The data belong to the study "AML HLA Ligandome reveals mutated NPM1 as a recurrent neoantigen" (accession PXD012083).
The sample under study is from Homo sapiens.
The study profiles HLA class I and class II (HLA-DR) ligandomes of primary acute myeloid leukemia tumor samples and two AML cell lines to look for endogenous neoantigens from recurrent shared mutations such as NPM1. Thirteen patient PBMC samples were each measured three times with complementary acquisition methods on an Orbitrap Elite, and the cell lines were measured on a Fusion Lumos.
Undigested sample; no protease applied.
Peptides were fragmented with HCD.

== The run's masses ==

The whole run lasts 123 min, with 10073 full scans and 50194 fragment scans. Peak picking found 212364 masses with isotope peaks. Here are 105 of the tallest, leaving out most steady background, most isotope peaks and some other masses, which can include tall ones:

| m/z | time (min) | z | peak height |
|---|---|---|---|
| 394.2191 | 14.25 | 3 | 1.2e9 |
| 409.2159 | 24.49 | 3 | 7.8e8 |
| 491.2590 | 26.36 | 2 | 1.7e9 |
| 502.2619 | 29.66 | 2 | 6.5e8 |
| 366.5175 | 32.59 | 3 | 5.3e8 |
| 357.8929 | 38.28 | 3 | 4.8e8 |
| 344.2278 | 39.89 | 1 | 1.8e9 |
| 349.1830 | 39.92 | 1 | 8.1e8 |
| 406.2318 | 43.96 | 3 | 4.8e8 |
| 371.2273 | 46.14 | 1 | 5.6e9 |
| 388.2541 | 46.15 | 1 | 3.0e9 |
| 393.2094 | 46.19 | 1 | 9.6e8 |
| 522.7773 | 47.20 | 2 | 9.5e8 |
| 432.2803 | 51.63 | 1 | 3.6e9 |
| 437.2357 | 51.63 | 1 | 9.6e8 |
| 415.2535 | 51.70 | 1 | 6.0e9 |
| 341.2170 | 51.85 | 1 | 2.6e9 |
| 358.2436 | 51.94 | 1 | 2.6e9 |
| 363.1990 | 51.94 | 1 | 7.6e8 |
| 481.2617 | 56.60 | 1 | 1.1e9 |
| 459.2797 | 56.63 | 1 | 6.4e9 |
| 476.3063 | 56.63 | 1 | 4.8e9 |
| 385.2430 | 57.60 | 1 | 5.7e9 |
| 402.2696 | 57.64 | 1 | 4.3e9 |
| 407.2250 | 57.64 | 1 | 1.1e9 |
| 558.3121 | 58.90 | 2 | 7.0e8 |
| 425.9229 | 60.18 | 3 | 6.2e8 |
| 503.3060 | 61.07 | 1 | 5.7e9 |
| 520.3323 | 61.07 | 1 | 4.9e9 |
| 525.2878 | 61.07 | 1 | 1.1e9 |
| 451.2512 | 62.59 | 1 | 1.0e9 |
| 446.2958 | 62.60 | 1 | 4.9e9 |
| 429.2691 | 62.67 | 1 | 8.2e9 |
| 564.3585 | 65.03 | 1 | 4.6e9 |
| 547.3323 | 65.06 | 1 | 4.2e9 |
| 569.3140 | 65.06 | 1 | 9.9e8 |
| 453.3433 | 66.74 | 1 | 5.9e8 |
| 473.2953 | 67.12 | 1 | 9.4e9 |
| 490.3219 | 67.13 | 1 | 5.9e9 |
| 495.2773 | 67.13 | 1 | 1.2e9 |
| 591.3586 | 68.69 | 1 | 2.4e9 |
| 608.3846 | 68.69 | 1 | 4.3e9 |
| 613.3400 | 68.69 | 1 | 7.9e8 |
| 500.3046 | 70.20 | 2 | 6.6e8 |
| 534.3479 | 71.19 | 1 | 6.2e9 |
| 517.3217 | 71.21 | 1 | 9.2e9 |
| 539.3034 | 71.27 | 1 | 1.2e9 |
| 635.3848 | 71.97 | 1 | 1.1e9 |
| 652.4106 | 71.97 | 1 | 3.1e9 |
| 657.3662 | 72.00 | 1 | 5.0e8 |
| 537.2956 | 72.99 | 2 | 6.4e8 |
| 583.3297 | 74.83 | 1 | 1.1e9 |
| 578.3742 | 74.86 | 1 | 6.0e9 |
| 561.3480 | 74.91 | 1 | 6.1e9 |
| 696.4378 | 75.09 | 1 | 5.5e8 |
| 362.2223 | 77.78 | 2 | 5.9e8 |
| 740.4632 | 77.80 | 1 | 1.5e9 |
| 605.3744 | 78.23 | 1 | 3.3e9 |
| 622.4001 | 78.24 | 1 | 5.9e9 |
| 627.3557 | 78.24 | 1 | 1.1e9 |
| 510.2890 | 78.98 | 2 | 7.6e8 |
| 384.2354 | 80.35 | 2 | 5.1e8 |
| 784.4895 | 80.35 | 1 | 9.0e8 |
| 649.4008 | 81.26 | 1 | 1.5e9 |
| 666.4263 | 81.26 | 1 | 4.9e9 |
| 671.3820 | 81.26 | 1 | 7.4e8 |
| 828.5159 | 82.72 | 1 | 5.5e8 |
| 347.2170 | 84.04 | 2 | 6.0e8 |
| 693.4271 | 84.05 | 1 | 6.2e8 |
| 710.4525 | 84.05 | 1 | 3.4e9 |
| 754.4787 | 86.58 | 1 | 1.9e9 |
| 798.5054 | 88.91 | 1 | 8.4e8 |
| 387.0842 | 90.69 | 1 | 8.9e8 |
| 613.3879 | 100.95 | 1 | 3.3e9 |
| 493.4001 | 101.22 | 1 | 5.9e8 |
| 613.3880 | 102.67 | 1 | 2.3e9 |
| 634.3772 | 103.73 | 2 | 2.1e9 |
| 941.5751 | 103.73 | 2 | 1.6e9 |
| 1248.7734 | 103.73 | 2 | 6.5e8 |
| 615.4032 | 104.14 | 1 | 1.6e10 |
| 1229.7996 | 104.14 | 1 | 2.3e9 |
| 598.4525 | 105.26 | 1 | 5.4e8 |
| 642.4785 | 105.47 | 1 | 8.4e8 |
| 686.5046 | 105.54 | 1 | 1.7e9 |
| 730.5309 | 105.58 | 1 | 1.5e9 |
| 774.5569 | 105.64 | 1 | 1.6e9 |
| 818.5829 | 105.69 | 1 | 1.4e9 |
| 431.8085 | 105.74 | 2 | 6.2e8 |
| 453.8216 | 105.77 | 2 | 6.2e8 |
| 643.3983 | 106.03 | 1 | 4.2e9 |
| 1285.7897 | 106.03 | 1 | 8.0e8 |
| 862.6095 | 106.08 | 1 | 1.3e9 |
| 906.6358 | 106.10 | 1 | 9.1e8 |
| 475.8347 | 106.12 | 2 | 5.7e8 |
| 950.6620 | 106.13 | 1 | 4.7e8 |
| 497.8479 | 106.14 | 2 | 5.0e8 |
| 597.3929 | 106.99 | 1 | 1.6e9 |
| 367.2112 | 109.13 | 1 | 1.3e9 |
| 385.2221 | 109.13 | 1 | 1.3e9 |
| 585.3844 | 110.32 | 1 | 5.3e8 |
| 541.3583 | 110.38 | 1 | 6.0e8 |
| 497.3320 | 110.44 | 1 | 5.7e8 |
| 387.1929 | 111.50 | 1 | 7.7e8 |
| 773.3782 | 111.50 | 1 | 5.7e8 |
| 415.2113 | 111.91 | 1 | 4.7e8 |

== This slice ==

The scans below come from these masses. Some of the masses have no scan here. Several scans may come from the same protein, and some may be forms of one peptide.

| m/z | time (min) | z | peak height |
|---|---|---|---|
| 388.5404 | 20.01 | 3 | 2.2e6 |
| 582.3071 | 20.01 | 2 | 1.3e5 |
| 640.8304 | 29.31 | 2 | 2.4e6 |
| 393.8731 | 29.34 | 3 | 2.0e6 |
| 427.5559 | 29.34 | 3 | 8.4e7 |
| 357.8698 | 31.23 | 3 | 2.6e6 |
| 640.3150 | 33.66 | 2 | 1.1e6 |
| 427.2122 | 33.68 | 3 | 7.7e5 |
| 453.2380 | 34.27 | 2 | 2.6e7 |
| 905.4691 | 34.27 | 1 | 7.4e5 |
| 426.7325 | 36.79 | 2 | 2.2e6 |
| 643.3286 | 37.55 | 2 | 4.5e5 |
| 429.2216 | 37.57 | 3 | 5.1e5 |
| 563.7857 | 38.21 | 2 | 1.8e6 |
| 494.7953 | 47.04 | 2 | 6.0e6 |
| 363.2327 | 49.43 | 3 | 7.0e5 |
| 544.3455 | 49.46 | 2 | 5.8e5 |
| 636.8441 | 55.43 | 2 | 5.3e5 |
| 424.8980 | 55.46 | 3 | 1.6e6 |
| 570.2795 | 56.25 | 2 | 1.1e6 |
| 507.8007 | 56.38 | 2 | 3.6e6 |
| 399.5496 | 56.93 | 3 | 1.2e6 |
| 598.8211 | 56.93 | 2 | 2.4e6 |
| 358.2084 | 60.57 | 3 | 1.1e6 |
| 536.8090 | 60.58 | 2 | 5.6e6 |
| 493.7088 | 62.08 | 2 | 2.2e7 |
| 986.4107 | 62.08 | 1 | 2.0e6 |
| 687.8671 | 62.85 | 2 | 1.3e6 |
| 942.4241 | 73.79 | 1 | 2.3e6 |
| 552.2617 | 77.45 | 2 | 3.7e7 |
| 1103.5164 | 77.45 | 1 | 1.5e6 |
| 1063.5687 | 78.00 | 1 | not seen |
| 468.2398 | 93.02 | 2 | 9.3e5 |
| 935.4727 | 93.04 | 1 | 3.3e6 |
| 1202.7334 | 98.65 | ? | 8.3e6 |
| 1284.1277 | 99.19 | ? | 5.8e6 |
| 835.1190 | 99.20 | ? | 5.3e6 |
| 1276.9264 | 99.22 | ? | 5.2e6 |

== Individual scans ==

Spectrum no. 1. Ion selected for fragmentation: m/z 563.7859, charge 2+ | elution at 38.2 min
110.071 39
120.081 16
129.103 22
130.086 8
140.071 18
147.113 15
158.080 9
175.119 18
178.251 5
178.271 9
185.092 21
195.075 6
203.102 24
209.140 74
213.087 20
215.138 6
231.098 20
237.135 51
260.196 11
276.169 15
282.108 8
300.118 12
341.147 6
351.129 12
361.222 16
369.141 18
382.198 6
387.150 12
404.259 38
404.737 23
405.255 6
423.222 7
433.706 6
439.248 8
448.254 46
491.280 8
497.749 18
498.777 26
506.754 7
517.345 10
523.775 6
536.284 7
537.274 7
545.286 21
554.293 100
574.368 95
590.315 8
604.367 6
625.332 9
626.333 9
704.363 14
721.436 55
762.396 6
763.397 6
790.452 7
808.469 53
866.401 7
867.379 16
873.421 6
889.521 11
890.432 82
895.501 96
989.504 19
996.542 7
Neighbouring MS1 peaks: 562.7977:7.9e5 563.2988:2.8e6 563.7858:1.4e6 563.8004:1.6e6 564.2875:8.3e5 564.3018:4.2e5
Fragment annotation: y1 at 147.113; y2 at 260.196; y6 at 590.315; y7 at 704.363; y8 at 890.432; y9 at 989.504; b2 at 237.135; b3 at 423.222; b8 at 867.379; y1-H2O at 129.103; y1-NH3 at 130.086; y8-NH3 at 873.421; a2 at 209.140; imm. H at 110.071
Call: HVWNGESGIK [99%]

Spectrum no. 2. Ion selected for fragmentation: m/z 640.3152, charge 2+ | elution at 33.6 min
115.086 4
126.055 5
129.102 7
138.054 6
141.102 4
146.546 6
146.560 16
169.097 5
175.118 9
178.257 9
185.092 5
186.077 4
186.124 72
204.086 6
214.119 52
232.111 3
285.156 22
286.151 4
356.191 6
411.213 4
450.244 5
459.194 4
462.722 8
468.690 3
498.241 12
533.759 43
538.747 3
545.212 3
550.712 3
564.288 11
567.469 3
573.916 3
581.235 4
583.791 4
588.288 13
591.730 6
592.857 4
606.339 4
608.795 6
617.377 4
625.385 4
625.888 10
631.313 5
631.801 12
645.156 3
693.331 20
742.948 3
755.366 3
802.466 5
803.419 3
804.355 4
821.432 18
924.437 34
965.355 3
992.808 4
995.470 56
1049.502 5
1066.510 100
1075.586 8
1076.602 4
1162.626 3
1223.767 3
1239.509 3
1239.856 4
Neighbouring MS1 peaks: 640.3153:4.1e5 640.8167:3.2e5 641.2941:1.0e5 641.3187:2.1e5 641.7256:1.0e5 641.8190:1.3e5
Fragment annotation: y1 at 175.118; y3 at 450.244; y4 at 564.288; y5 at 693.331; y6 at 821.432; y6(2+) at 411.213; y7 at 924.437; y7(2+) at 462.722; y8 at 995.470; y8(2+) at 498.241; y9 at 1066.510; y9(2+) at 533.759; b2 at 214.119; b3 at 285.156; b4 at 356.191; b5 at 459.194; y2-NH3 at 286.151; y6-H2O at 803.419; a2 at 186.124; precursor-H2O(2+) at 631.313; precursor-NH3(2+) at 631.801; CK internal at 232.111
Call: NVAACKENFQR [99%]

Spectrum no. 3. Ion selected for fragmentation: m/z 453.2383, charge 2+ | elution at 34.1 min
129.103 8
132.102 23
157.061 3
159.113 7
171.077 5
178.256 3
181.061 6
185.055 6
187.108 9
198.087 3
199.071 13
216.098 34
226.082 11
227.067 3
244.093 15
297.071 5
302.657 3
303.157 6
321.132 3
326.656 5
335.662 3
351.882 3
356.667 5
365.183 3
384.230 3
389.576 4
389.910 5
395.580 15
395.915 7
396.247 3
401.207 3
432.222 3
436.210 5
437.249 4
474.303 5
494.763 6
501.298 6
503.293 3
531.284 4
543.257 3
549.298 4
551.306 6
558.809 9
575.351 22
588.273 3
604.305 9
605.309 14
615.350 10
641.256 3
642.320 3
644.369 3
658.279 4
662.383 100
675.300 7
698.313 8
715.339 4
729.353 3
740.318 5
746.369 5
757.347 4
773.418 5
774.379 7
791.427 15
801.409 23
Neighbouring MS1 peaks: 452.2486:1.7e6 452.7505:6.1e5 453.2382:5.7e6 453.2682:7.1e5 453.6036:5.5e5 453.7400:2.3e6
Fragment annotation: y1 at 132.102; y4 at 474.303; y5 at 575.351; y6 at 662.383; y7 at 791.427; b2 at 244.093; b5 at 588.273; b6 at 675.300; b7 at 774.379; y6-H2O at 644.369; y7-H2O at 773.418; b2-H2O at 226.082; b2-NH3 at 227.067; b6-NH3 at 658.279; b7-NH3 at 757.347; a2 at 216.098; SV-CO internal at 159.113; SV internal at 187.108; STRS internal at 432.222
Call: NESTRSVL [99%]

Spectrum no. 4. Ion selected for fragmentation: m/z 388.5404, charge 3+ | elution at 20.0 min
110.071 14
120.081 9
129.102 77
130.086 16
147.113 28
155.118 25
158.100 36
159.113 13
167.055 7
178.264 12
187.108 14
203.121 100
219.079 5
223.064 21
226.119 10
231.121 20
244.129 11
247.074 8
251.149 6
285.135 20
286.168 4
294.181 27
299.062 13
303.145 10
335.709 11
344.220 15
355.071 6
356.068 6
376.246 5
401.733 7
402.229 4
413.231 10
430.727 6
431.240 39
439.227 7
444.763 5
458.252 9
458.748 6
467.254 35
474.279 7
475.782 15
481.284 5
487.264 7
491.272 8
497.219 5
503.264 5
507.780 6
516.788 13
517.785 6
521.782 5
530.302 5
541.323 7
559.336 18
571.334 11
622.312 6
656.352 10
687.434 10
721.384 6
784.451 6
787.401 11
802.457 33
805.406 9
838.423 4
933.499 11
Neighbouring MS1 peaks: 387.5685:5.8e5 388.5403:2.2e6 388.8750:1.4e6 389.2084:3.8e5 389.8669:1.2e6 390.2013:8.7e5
Fragment annotation: y1 at 147.113; y2 at 294.181; y3 at 431.240; y4 at 559.336; y5 at 687.434; y5(2+) at 344.220; y6 at 802.457; y6(2+) at 401.733; y7 at 933.499; y7(2+) at 467.254; y8(2+) at 516.788; b5(2+) at 303.145; y1-H2O at 129.102; y1-NH3 at 130.086; y3-H2O at 413.231; y4-H2O at 541.323; y5-NH3(2+) at 335.709; y6-H2O at 784.451; y7-H2O(2+) at 458.252; y8-H2O(2+) at 507.780; a2 at 203.121; MD-CO internal at 219.079; DK internal at 244.129; MD internal at 247.074; HF internal at 285.135; MDKK internal at 503.264; imm. H at 110.071; imm. F at 120.081
Call: MVMDKKHFK [99%]

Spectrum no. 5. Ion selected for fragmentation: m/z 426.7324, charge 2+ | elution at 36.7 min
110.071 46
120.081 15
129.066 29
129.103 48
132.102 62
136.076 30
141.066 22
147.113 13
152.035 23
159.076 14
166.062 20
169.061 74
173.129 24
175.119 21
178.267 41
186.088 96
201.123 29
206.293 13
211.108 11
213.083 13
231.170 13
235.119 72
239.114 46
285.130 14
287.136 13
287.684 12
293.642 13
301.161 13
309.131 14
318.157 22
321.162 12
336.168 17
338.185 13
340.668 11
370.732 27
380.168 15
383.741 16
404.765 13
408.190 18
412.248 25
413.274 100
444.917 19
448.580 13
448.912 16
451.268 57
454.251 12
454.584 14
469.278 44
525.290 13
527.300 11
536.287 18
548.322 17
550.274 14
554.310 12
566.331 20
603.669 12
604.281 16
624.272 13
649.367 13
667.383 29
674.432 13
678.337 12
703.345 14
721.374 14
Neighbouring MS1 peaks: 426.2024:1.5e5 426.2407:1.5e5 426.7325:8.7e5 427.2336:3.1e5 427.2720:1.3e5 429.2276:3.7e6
Fragment annotation: y1 at 132.102; y2 at 231.170; y4 at 469.278; y5 at 566.331; y6 at 667.383; b2 at 186.088; b3 at 287.136; y4-H2O at 451.268; y5-H2O at 548.322; y6-H2O at 649.367; b2-NH3 at 169.061; b6-H2O at 604.281; TPH-H2O internal at 318.157; TPH internal at 336.168; HTV internal at 338.185; imm. H at 110.071
Call: GQTPHTVI [98%]

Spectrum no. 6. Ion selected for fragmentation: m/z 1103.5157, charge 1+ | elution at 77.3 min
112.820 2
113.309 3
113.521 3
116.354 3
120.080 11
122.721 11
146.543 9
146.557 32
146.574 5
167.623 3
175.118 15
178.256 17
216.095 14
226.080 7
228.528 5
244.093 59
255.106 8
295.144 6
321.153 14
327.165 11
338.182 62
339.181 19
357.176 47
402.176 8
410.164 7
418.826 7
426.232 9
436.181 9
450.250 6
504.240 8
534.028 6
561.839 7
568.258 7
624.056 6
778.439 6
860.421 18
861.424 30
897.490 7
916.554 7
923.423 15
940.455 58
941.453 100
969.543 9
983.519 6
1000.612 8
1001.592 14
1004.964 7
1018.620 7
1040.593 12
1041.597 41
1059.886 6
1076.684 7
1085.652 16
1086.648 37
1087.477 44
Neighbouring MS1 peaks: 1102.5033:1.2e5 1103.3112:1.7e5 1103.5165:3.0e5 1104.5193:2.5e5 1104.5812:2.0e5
Fragment annotation: y2 at 338.182; y6 at 860.421; b2 at 244.093; b3 at 357.176; b4 at 504.240; a2 at 216.095; imm. F at 120.080
Call: NEIFFDRY [95%]

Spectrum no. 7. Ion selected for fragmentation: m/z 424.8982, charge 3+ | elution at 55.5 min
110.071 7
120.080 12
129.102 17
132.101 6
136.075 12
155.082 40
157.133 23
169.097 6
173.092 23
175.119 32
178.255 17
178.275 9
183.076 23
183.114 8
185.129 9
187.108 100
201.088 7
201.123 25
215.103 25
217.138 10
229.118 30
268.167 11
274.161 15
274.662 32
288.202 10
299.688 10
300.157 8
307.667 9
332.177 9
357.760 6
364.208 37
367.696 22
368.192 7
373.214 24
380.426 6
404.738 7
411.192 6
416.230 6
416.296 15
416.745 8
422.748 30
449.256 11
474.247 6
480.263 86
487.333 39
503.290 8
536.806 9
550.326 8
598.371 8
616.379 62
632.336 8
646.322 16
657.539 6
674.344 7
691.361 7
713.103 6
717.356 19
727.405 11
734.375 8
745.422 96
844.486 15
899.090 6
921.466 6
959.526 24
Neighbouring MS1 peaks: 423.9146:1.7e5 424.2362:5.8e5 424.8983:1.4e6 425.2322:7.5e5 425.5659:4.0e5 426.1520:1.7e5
Fragment annotation: y1 at 132.101; y2 at 288.202; y3 at 416.296; y4 at 487.333; y5 at 616.379; y6 at 745.422; y6(2+) at 373.214; y7 at 844.486; y7(2+) at 422.748; y8 at 959.526; y8(2+) at 480.263; y9(2+) at 536.806; b2 at 201.088; y5-H2O at 598.371; y5-H2O(2+) at 299.688; y6-H2O at 727.405; y6-H2O(2+) at 364.208; b2-H2O at 183.076; b4-H2O at 411.192; a2 at 173.092; AI-CO internal at 157.133; AI internal at 185.129; DV-CO internal at 187.108; ID-CO internal at 201.123; DV internal at 215.103; ID internal at 229.118; AID internal at 300.157
Call: EAIDVEEAKRL [99%]

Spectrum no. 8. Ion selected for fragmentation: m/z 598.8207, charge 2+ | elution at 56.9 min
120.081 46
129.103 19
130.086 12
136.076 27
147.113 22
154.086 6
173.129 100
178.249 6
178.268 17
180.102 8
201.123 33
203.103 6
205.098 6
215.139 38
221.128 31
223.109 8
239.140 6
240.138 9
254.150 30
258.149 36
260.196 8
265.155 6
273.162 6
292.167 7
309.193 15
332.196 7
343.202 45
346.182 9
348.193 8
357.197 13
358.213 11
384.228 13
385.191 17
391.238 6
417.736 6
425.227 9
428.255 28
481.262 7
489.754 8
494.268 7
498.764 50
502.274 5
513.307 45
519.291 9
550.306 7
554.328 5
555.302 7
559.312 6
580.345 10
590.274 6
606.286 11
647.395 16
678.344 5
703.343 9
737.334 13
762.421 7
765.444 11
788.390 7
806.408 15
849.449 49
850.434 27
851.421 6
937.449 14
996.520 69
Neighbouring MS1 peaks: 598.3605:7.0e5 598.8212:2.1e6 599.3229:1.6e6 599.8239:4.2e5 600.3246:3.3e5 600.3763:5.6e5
Fragment annotation: y1 at 147.113; y2 at 260.196; y3 at 391.238; y4 at 519.291; y5 at 647.395; y6 at 762.421; y7 at 849.449; y7(2+) at 425.227; y8 at 996.520; y8(2+) at 498.764; y9(2+) at 555.302; b2 at 201.123; b3 at 348.193; b6 at 678.344; b7 at 806.408; b8 at 937.449; y1-H2O at 129.103; y1-NH3 at 130.086; y4-NH3 at 502.274; y8-H2O(2+) at 489.754; b7-H2O at 788.390; a2 at 173.129; imm. F at 120.081
Call: SLFSDKQMIK [99%]

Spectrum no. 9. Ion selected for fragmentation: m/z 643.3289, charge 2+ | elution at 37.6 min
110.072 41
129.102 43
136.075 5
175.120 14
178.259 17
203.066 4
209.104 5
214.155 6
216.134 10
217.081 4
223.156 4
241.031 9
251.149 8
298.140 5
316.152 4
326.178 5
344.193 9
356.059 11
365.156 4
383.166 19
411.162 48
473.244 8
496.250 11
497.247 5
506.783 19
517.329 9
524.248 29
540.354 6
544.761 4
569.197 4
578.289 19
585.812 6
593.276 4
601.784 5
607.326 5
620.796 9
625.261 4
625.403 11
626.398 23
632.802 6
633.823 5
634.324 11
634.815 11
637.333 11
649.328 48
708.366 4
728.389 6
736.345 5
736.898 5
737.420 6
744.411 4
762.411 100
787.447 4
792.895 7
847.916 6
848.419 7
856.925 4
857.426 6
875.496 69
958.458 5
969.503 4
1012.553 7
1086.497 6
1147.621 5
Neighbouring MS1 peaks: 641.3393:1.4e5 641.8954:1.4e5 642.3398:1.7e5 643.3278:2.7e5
Fragment annotation: y1 at 175.120; y5 at 578.289; y6 at 649.328; y7 at 762.411; y8 at 875.496; y9 at 1012.553; y9(2+) at 506.783; y11(2+) at 585.812; b2 at 203.066; b4 at 411.162; b5 at 524.248; b6 at 637.333; b7 at 708.366; y4-H2O at 473.244; y7-H2O at 744.411; a4 at 383.166; a5 at 496.250; precursor-H2O(2+) at 634.324; precursor-NH3(2+) at 634.815; AH internal at 209.104; HL-CO internal at 223.156; HL internal at 251.149; imm. H at 110.072
Call: DSAHLLASSTQR [99%]

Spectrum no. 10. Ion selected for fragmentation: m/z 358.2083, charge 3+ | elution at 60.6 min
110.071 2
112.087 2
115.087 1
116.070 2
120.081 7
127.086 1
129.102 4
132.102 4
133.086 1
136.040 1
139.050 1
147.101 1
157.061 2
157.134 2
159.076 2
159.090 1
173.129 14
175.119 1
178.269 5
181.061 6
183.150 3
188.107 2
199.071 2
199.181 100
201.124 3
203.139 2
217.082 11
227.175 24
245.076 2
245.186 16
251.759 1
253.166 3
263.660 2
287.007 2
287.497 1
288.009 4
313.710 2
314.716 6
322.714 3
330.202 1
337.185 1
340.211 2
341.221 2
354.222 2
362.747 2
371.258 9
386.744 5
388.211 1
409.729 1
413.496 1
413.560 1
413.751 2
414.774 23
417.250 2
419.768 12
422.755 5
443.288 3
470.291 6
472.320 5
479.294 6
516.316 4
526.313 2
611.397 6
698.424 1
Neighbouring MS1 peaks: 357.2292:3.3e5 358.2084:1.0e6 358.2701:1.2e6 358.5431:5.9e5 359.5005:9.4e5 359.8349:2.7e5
Fragment annotation: y1 at 132.102; y2 at 203.139; y4 at 472.320; y5(2+) at 314.716; y6(2+) at 371.258; y7(2+) at 414.774; y8(2+) at 479.294; b2 at 245.076; y5-NH3 at 611.397; y6-NH3(2+) at 362.747; y8-H2O(2+) at 470.291; a2 at 217.082; imm. R-NH3 at 112.087
Call: DESIRLRAL [99%]

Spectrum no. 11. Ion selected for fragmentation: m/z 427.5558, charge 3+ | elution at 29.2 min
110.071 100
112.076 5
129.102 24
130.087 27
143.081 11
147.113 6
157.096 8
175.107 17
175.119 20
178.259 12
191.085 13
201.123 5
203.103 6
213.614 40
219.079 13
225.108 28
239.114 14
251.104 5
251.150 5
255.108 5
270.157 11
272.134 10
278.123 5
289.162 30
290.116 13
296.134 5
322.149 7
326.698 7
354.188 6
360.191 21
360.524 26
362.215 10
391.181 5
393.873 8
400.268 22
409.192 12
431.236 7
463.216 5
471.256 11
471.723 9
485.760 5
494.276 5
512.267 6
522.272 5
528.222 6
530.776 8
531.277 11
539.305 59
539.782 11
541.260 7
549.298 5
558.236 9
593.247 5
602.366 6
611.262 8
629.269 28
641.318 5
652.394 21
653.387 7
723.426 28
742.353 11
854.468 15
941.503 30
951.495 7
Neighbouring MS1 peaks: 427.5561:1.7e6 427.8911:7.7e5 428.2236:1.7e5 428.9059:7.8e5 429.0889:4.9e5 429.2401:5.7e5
Fragment annotation: y1 at 175.119; y2 at 289.162; y3(2+) at 213.614; y4 at 539.305; y4(2+) at 270.157; y5 at 652.394; y5(2+) at 326.698; y6 at 723.426; y6(2+) at 362.215; y7 at 854.468; y8 at 941.503; y8(2+) at 471.256; y9(2+) at 539.782; y9(3+) at 360.191; y10(3+) at 393.873; b2 at 203.103; b5 at 558.236; b6 at 629.269; b7 at 742.353; y2-NH3 at 272.134; y3-NH3 at 409.192; y4-NH3 at 522.272; y9-H2O(2+) at 530.776; b3-H2O at 322.149; b6-H2O at 611.262; a2 at 175.107; SM-CO internal at 191.085; SM internal at 219.079; TH internal at 239.114; IH internal at 251.150; SMA internal at 290.116; imm. H at 110.071; y9(3+) M+1 at 360.524
Call: TTHSMALIHNR [99%]

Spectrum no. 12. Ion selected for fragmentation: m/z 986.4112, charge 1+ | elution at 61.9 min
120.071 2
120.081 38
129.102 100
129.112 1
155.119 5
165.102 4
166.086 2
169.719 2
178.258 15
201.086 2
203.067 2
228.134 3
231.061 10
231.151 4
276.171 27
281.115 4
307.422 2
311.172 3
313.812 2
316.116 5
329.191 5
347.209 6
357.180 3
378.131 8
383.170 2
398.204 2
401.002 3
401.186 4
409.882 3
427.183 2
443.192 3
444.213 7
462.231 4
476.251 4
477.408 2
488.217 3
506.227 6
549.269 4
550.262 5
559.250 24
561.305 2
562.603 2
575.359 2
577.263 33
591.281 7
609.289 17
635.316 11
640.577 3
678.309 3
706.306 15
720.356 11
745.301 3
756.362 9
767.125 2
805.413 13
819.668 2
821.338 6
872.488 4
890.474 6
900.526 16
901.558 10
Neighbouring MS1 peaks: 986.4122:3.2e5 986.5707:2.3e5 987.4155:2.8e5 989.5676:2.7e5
Fragment annotation: y1 at 166.086; y2 at 281.115; y5 at 609.289; y6 at 756.362; b2 at 231.061; b3 at 378.131; b4 at 506.227; b5 at 577.263; b6 at 706.306; b7 at 821.338; y5-H2O at 591.281; b4-H2O at 488.217; b5-H2O at 559.250; a2 at 203.067; a5 at 549.269; a6 at 678.309; AED internal at 316.116; FKA internal at 347.209; KAED internal at 444.213; FKAE internal at 476.251; imm. F at 120.081
Call: DDFKAEDF [99%]

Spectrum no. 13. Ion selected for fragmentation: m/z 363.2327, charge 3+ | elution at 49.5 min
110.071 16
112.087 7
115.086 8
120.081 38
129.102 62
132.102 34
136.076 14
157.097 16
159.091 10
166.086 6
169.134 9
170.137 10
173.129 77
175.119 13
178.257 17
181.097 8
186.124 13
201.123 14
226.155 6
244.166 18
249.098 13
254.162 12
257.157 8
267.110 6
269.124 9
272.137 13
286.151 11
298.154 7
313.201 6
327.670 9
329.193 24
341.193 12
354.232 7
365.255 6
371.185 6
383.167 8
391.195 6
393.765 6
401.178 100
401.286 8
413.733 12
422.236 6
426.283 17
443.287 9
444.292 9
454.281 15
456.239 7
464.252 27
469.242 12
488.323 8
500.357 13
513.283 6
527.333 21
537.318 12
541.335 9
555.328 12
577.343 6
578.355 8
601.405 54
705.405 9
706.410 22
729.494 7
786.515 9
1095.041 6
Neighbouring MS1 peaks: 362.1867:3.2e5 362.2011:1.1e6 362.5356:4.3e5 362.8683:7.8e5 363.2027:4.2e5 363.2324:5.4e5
Fragment annotation: y1 at 132.102; y3 at 401.286; y4 at 500.357; y5 at 601.405; y6 at 729.494; y6(2+) at 365.255; y7 at 786.515; y7(2+) at 393.765; y8(2+) at 444.292; b2 at 201.123; a2 at 173.129; imm. R-NH3 at 112.087
Call: TVTGKTVRLL [99%]

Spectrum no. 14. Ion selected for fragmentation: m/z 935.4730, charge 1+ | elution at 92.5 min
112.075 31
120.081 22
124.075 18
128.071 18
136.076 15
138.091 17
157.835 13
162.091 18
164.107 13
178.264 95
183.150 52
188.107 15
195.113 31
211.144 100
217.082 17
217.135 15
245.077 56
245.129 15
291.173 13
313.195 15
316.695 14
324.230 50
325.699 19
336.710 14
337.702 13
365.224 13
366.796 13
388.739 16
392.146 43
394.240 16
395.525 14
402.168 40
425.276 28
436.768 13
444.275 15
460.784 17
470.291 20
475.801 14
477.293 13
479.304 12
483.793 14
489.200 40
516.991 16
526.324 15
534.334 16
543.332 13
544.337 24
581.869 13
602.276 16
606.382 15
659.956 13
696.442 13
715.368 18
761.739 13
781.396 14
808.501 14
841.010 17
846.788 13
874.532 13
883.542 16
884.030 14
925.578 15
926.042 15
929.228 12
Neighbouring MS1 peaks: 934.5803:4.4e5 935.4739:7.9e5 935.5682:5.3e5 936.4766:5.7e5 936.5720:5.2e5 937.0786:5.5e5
Fragment annotation: y5 at 544.337; b2 at 245.077; b3 at 392.146; b4 at 489.200; b5 at 602.276; b6 at 715.368; y5-H2O at 526.324; a2 at 217.082; imm. F at 120.081
Call: DEFPLLTT [90%]

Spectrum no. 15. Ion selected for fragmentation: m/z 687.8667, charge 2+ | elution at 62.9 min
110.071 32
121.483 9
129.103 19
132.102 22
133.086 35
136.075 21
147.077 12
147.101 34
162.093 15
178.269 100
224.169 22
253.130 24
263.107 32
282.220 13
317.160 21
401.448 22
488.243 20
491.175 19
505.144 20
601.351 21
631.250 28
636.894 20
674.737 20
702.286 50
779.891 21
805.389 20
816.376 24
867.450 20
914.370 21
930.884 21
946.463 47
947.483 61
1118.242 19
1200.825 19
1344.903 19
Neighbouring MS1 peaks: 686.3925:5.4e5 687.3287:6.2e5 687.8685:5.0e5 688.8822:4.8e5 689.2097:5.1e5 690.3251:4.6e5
Fragment annotation: no ion series assigned
Call: unassigned

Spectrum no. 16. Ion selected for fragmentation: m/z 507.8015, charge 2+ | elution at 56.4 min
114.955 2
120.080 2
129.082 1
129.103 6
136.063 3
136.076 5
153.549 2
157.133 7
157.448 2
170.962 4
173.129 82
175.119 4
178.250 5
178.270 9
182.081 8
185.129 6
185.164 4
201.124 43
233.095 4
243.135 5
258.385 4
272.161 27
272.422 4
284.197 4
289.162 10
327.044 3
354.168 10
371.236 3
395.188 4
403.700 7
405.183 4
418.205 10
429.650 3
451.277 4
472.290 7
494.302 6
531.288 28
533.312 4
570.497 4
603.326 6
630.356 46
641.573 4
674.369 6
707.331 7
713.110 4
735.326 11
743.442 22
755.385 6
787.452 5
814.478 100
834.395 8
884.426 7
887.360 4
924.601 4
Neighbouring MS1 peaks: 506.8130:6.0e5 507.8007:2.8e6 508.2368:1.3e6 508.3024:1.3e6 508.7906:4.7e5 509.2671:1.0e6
Fragment annotation: y1 at 175.119; y2 at 289.162; y3 at 418.205; y4 at 531.288; y5 at 630.356; y6 at 743.442; y7 at 814.478; b2 at 201.124; b3 at 272.161; a2 at 173.129; AI-CO internal at 157.133; AI internal at 185.129; LE internal at 243.135; VAI internal at 284.197
Call: TVAIVLENR [99%]

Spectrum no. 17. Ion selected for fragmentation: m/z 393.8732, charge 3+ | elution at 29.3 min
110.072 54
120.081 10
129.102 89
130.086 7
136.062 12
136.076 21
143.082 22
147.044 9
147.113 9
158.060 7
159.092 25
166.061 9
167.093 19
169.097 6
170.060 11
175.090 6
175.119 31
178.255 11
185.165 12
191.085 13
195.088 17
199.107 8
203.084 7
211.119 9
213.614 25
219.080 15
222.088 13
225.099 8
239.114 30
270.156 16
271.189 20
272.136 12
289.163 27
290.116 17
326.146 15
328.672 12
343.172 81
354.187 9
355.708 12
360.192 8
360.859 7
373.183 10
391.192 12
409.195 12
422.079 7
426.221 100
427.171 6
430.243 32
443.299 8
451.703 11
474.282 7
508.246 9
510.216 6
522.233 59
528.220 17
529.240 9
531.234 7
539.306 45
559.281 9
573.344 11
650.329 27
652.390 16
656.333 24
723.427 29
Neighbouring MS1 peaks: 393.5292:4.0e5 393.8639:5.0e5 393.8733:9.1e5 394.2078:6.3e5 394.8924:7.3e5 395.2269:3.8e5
Against scan 11, this peptide measures about 101.05 Da lighter. The peaks in common include scan 11's y1, y2, y3(2+), y4, y4(2+), y5, y6 and y9(3+). Shifted by that mass: scan 11's b6 to 528.220 (b5 here).
Fragment annotation: y1 at 175.119; y2 at 289.163; y3 at 426.221; y3(2+) at 213.614; y4 at 539.306; y4(2+) at 270.156; y5 at 652.390; y6 at 723.427; y9(3+) at 360.192; b2 at 239.114; b3 at 326.146; b5 at 528.220; y2-NH3 at 272.136; y3-NH3 at 409.195; b5-H2O at 510.216; a2 at 211.119; SMA internal at 290.116; imm. H at 110.072
Call: THSMALIHNR [99%]

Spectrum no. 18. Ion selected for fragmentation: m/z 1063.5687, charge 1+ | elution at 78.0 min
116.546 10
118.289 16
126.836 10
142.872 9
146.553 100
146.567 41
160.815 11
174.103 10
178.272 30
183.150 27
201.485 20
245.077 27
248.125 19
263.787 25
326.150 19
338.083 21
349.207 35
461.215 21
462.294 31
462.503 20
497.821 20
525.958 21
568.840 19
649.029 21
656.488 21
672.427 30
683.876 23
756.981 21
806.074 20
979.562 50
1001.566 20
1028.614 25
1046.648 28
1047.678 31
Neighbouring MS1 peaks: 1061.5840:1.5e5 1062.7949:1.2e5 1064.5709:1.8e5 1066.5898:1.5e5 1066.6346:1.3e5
Fragment annotation: y3 at 349.207; y4 at 462.294; y6 at 672.427; b2 at 245.077
Call: DEFPLLTTK [90%]

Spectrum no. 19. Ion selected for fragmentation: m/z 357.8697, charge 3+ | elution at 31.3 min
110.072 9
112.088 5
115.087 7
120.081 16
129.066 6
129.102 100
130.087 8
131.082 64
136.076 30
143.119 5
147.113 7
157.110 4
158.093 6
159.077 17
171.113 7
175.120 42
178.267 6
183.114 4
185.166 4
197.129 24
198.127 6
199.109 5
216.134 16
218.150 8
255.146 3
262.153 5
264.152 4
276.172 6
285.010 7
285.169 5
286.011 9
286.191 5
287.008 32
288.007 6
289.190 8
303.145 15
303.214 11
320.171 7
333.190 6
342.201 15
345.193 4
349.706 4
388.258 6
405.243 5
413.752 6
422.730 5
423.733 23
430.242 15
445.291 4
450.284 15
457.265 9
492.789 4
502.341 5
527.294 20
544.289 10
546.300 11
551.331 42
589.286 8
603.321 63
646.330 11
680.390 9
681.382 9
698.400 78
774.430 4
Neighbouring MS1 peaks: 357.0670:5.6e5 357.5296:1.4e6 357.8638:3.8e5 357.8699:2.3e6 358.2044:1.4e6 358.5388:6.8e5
Fragment annotation: y1 at 175.120; y2 at 303.214; y3 at 450.284; y4 at 551.331; y4(2+) at 276.172; y5 at 698.400; y5(2+) at 349.706; y6(2+) at 413.752; y7(2+) at 457.265; y8(2+) at 492.789; b2 at 159.077; y1-H2O at 157.110; y1-NH3 at 158.093; y2-NH3 at 286.191; y5-H2O at 680.390; y5-NH3 at 681.382; y6-NH3(2+) at 405.243; a2 at 131.082; imm. R-NH3 at 112.088; imm. F at 120.081
Call: SASKFTFKR [99%]

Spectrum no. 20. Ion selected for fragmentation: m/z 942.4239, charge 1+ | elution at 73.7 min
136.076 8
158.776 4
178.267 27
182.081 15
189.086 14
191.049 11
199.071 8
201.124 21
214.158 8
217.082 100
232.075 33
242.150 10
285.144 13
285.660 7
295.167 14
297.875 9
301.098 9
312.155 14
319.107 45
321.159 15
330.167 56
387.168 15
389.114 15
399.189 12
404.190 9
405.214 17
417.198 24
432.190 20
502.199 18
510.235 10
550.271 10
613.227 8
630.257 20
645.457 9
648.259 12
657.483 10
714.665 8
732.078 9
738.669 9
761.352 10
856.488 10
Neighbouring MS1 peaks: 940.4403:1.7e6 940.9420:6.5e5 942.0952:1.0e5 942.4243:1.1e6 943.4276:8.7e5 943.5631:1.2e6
Fragment annotation: y1 at 182.081; y2 at 295.167; b2 at 217.082; b3 at 330.167; b4 at 417.198; b7 at 761.352; y3-H2O at 405.214; b4-H2O at 399.189; b5-H2O at 502.199; b6-H2O at 630.257; a2 at 189.086; SC internal at 191.049; LS internal at 201.124; CQ internal at 232.075; QL internal at 242.150; SCQ-H2O internal at 301.098; SCQ internal at 319.107; LSCQ internal at 432.190; imm. Y at 136.076
Call: SELSCQLY [99%]

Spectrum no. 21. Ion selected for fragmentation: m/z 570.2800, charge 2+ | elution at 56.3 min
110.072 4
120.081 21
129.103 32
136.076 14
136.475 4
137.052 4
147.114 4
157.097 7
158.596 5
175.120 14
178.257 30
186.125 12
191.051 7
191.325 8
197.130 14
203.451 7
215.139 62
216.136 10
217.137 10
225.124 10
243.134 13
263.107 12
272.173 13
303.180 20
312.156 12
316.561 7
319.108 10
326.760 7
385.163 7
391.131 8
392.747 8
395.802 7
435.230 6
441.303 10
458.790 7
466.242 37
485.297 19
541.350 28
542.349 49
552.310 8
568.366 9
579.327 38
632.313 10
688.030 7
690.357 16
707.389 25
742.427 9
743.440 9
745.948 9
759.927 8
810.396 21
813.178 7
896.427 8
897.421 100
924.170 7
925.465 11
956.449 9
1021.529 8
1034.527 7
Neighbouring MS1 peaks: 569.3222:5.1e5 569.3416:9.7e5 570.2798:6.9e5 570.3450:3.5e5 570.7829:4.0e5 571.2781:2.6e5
Fragment annotation: y1 at 175.120; y2 at 303.180; y3 at 466.242; y4 at 579.327; y5 at 707.389; y6 at 810.396; y7 at 897.421; b2 at 243.134; y5-NH3 at 690.357; b2-H2O at 225.124; b3-H2O at 312.156; a2 at 215.139; SC internal at 191.051; SCQ internal at 319.108; imm. Y at 136.076
Call: ELSCQLYQR [99%]

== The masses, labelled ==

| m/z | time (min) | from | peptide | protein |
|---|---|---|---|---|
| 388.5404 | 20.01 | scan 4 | MVMDKKHFK | STARD7 |
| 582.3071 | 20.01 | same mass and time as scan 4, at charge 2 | MVMDKKHFK | STARD7 |
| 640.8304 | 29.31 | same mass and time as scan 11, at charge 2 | TTHSMALIHNR | MCM4 |
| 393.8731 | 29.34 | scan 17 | THSMALIHNR | MCM4 |
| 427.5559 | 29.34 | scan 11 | TTHSMALIHNR | MCM4 |
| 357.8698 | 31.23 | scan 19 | SASKFTFKR | AP3D1 |
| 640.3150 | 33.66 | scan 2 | NVAACKENFQR | MCM4 |
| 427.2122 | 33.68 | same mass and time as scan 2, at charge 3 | NVAACKENFQR | MCM4 |
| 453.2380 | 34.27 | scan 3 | NESTRSVL | MCM4 |
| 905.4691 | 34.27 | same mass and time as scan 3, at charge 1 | NESTRSVL | MCM4 |
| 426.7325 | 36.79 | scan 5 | GQTPHTVI | MCM4 |
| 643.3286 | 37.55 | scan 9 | DSAHLLASSTQR | AP3D1 |
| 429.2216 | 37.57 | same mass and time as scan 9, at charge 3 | DSAHLLASSTQR | AP3D1 |
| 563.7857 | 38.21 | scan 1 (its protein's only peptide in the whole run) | HVWNGESGIK | WDR82 (rests on one peptide) |
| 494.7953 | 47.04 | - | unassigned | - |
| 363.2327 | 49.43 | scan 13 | TVTGKTVRLL | MCM4 |
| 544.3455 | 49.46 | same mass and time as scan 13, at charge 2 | TVTGKTVRLL | MCM4 |
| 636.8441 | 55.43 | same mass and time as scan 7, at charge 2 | EAIDVEEAKRL | MCM4 |
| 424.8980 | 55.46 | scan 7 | EAIDVEEAKRL | MCM4 |
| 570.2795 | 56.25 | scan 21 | ELSCQLYQR | TYMS |
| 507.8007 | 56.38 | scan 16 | TVAIVLENR | AP3D1 |
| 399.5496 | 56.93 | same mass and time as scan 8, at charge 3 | SLFSDKQMIK | MCM4 |
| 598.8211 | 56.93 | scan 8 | SLFSDKQMIK | MCM4 |
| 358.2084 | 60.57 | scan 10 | DESIRLRAL | AP3D1 |
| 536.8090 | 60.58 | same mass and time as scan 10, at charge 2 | DESIRLRAL | AP3D1 |
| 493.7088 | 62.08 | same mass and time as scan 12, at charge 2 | DDFKAEDF | TYMS |
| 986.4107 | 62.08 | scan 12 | DDFKAEDF | TYMS |
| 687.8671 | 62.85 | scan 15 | unassigned | - |
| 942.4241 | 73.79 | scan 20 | SELSCQLY | TYMS |
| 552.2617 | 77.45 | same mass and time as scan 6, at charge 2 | NEIFFDRY | MCM4 |
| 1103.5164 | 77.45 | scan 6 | NEIFFDRY | MCM4 |
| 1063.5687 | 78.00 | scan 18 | DEFPLLTTK | TYMS |
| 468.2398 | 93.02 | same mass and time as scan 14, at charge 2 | DEFPLLTT | TYMS |
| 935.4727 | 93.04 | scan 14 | DEFPLLTT | TYMS |
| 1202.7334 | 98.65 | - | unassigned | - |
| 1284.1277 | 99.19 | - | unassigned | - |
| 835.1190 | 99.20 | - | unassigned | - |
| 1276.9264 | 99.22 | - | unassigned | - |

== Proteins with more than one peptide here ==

- Scans 2, 3, 5, 6, 7, 8, 11, 13 and 17: 9 peptides of DNA replication licensing factor MCM4 (MCM4, P33991). These scans cover residues 158-168, 242-249, 333-353, 364-371, 580-587, 754-764 and 854-863 of its 863 residues.
- Scans 9, 10, 16 and 19: 4 peptides of AP-3 complex subunit delta-1 (AP3D1, O14617). These scans cover residues 84-92, 353-361, 464-475 and 948-956 of its 1153 residues.
- Scans 12, 14, 18, 20 and 21: 5 peptides of Thymidylate synthase (TYMS, P04818). These scans cover residues 69-77, 206-215 and 289-296 of its 313 residues.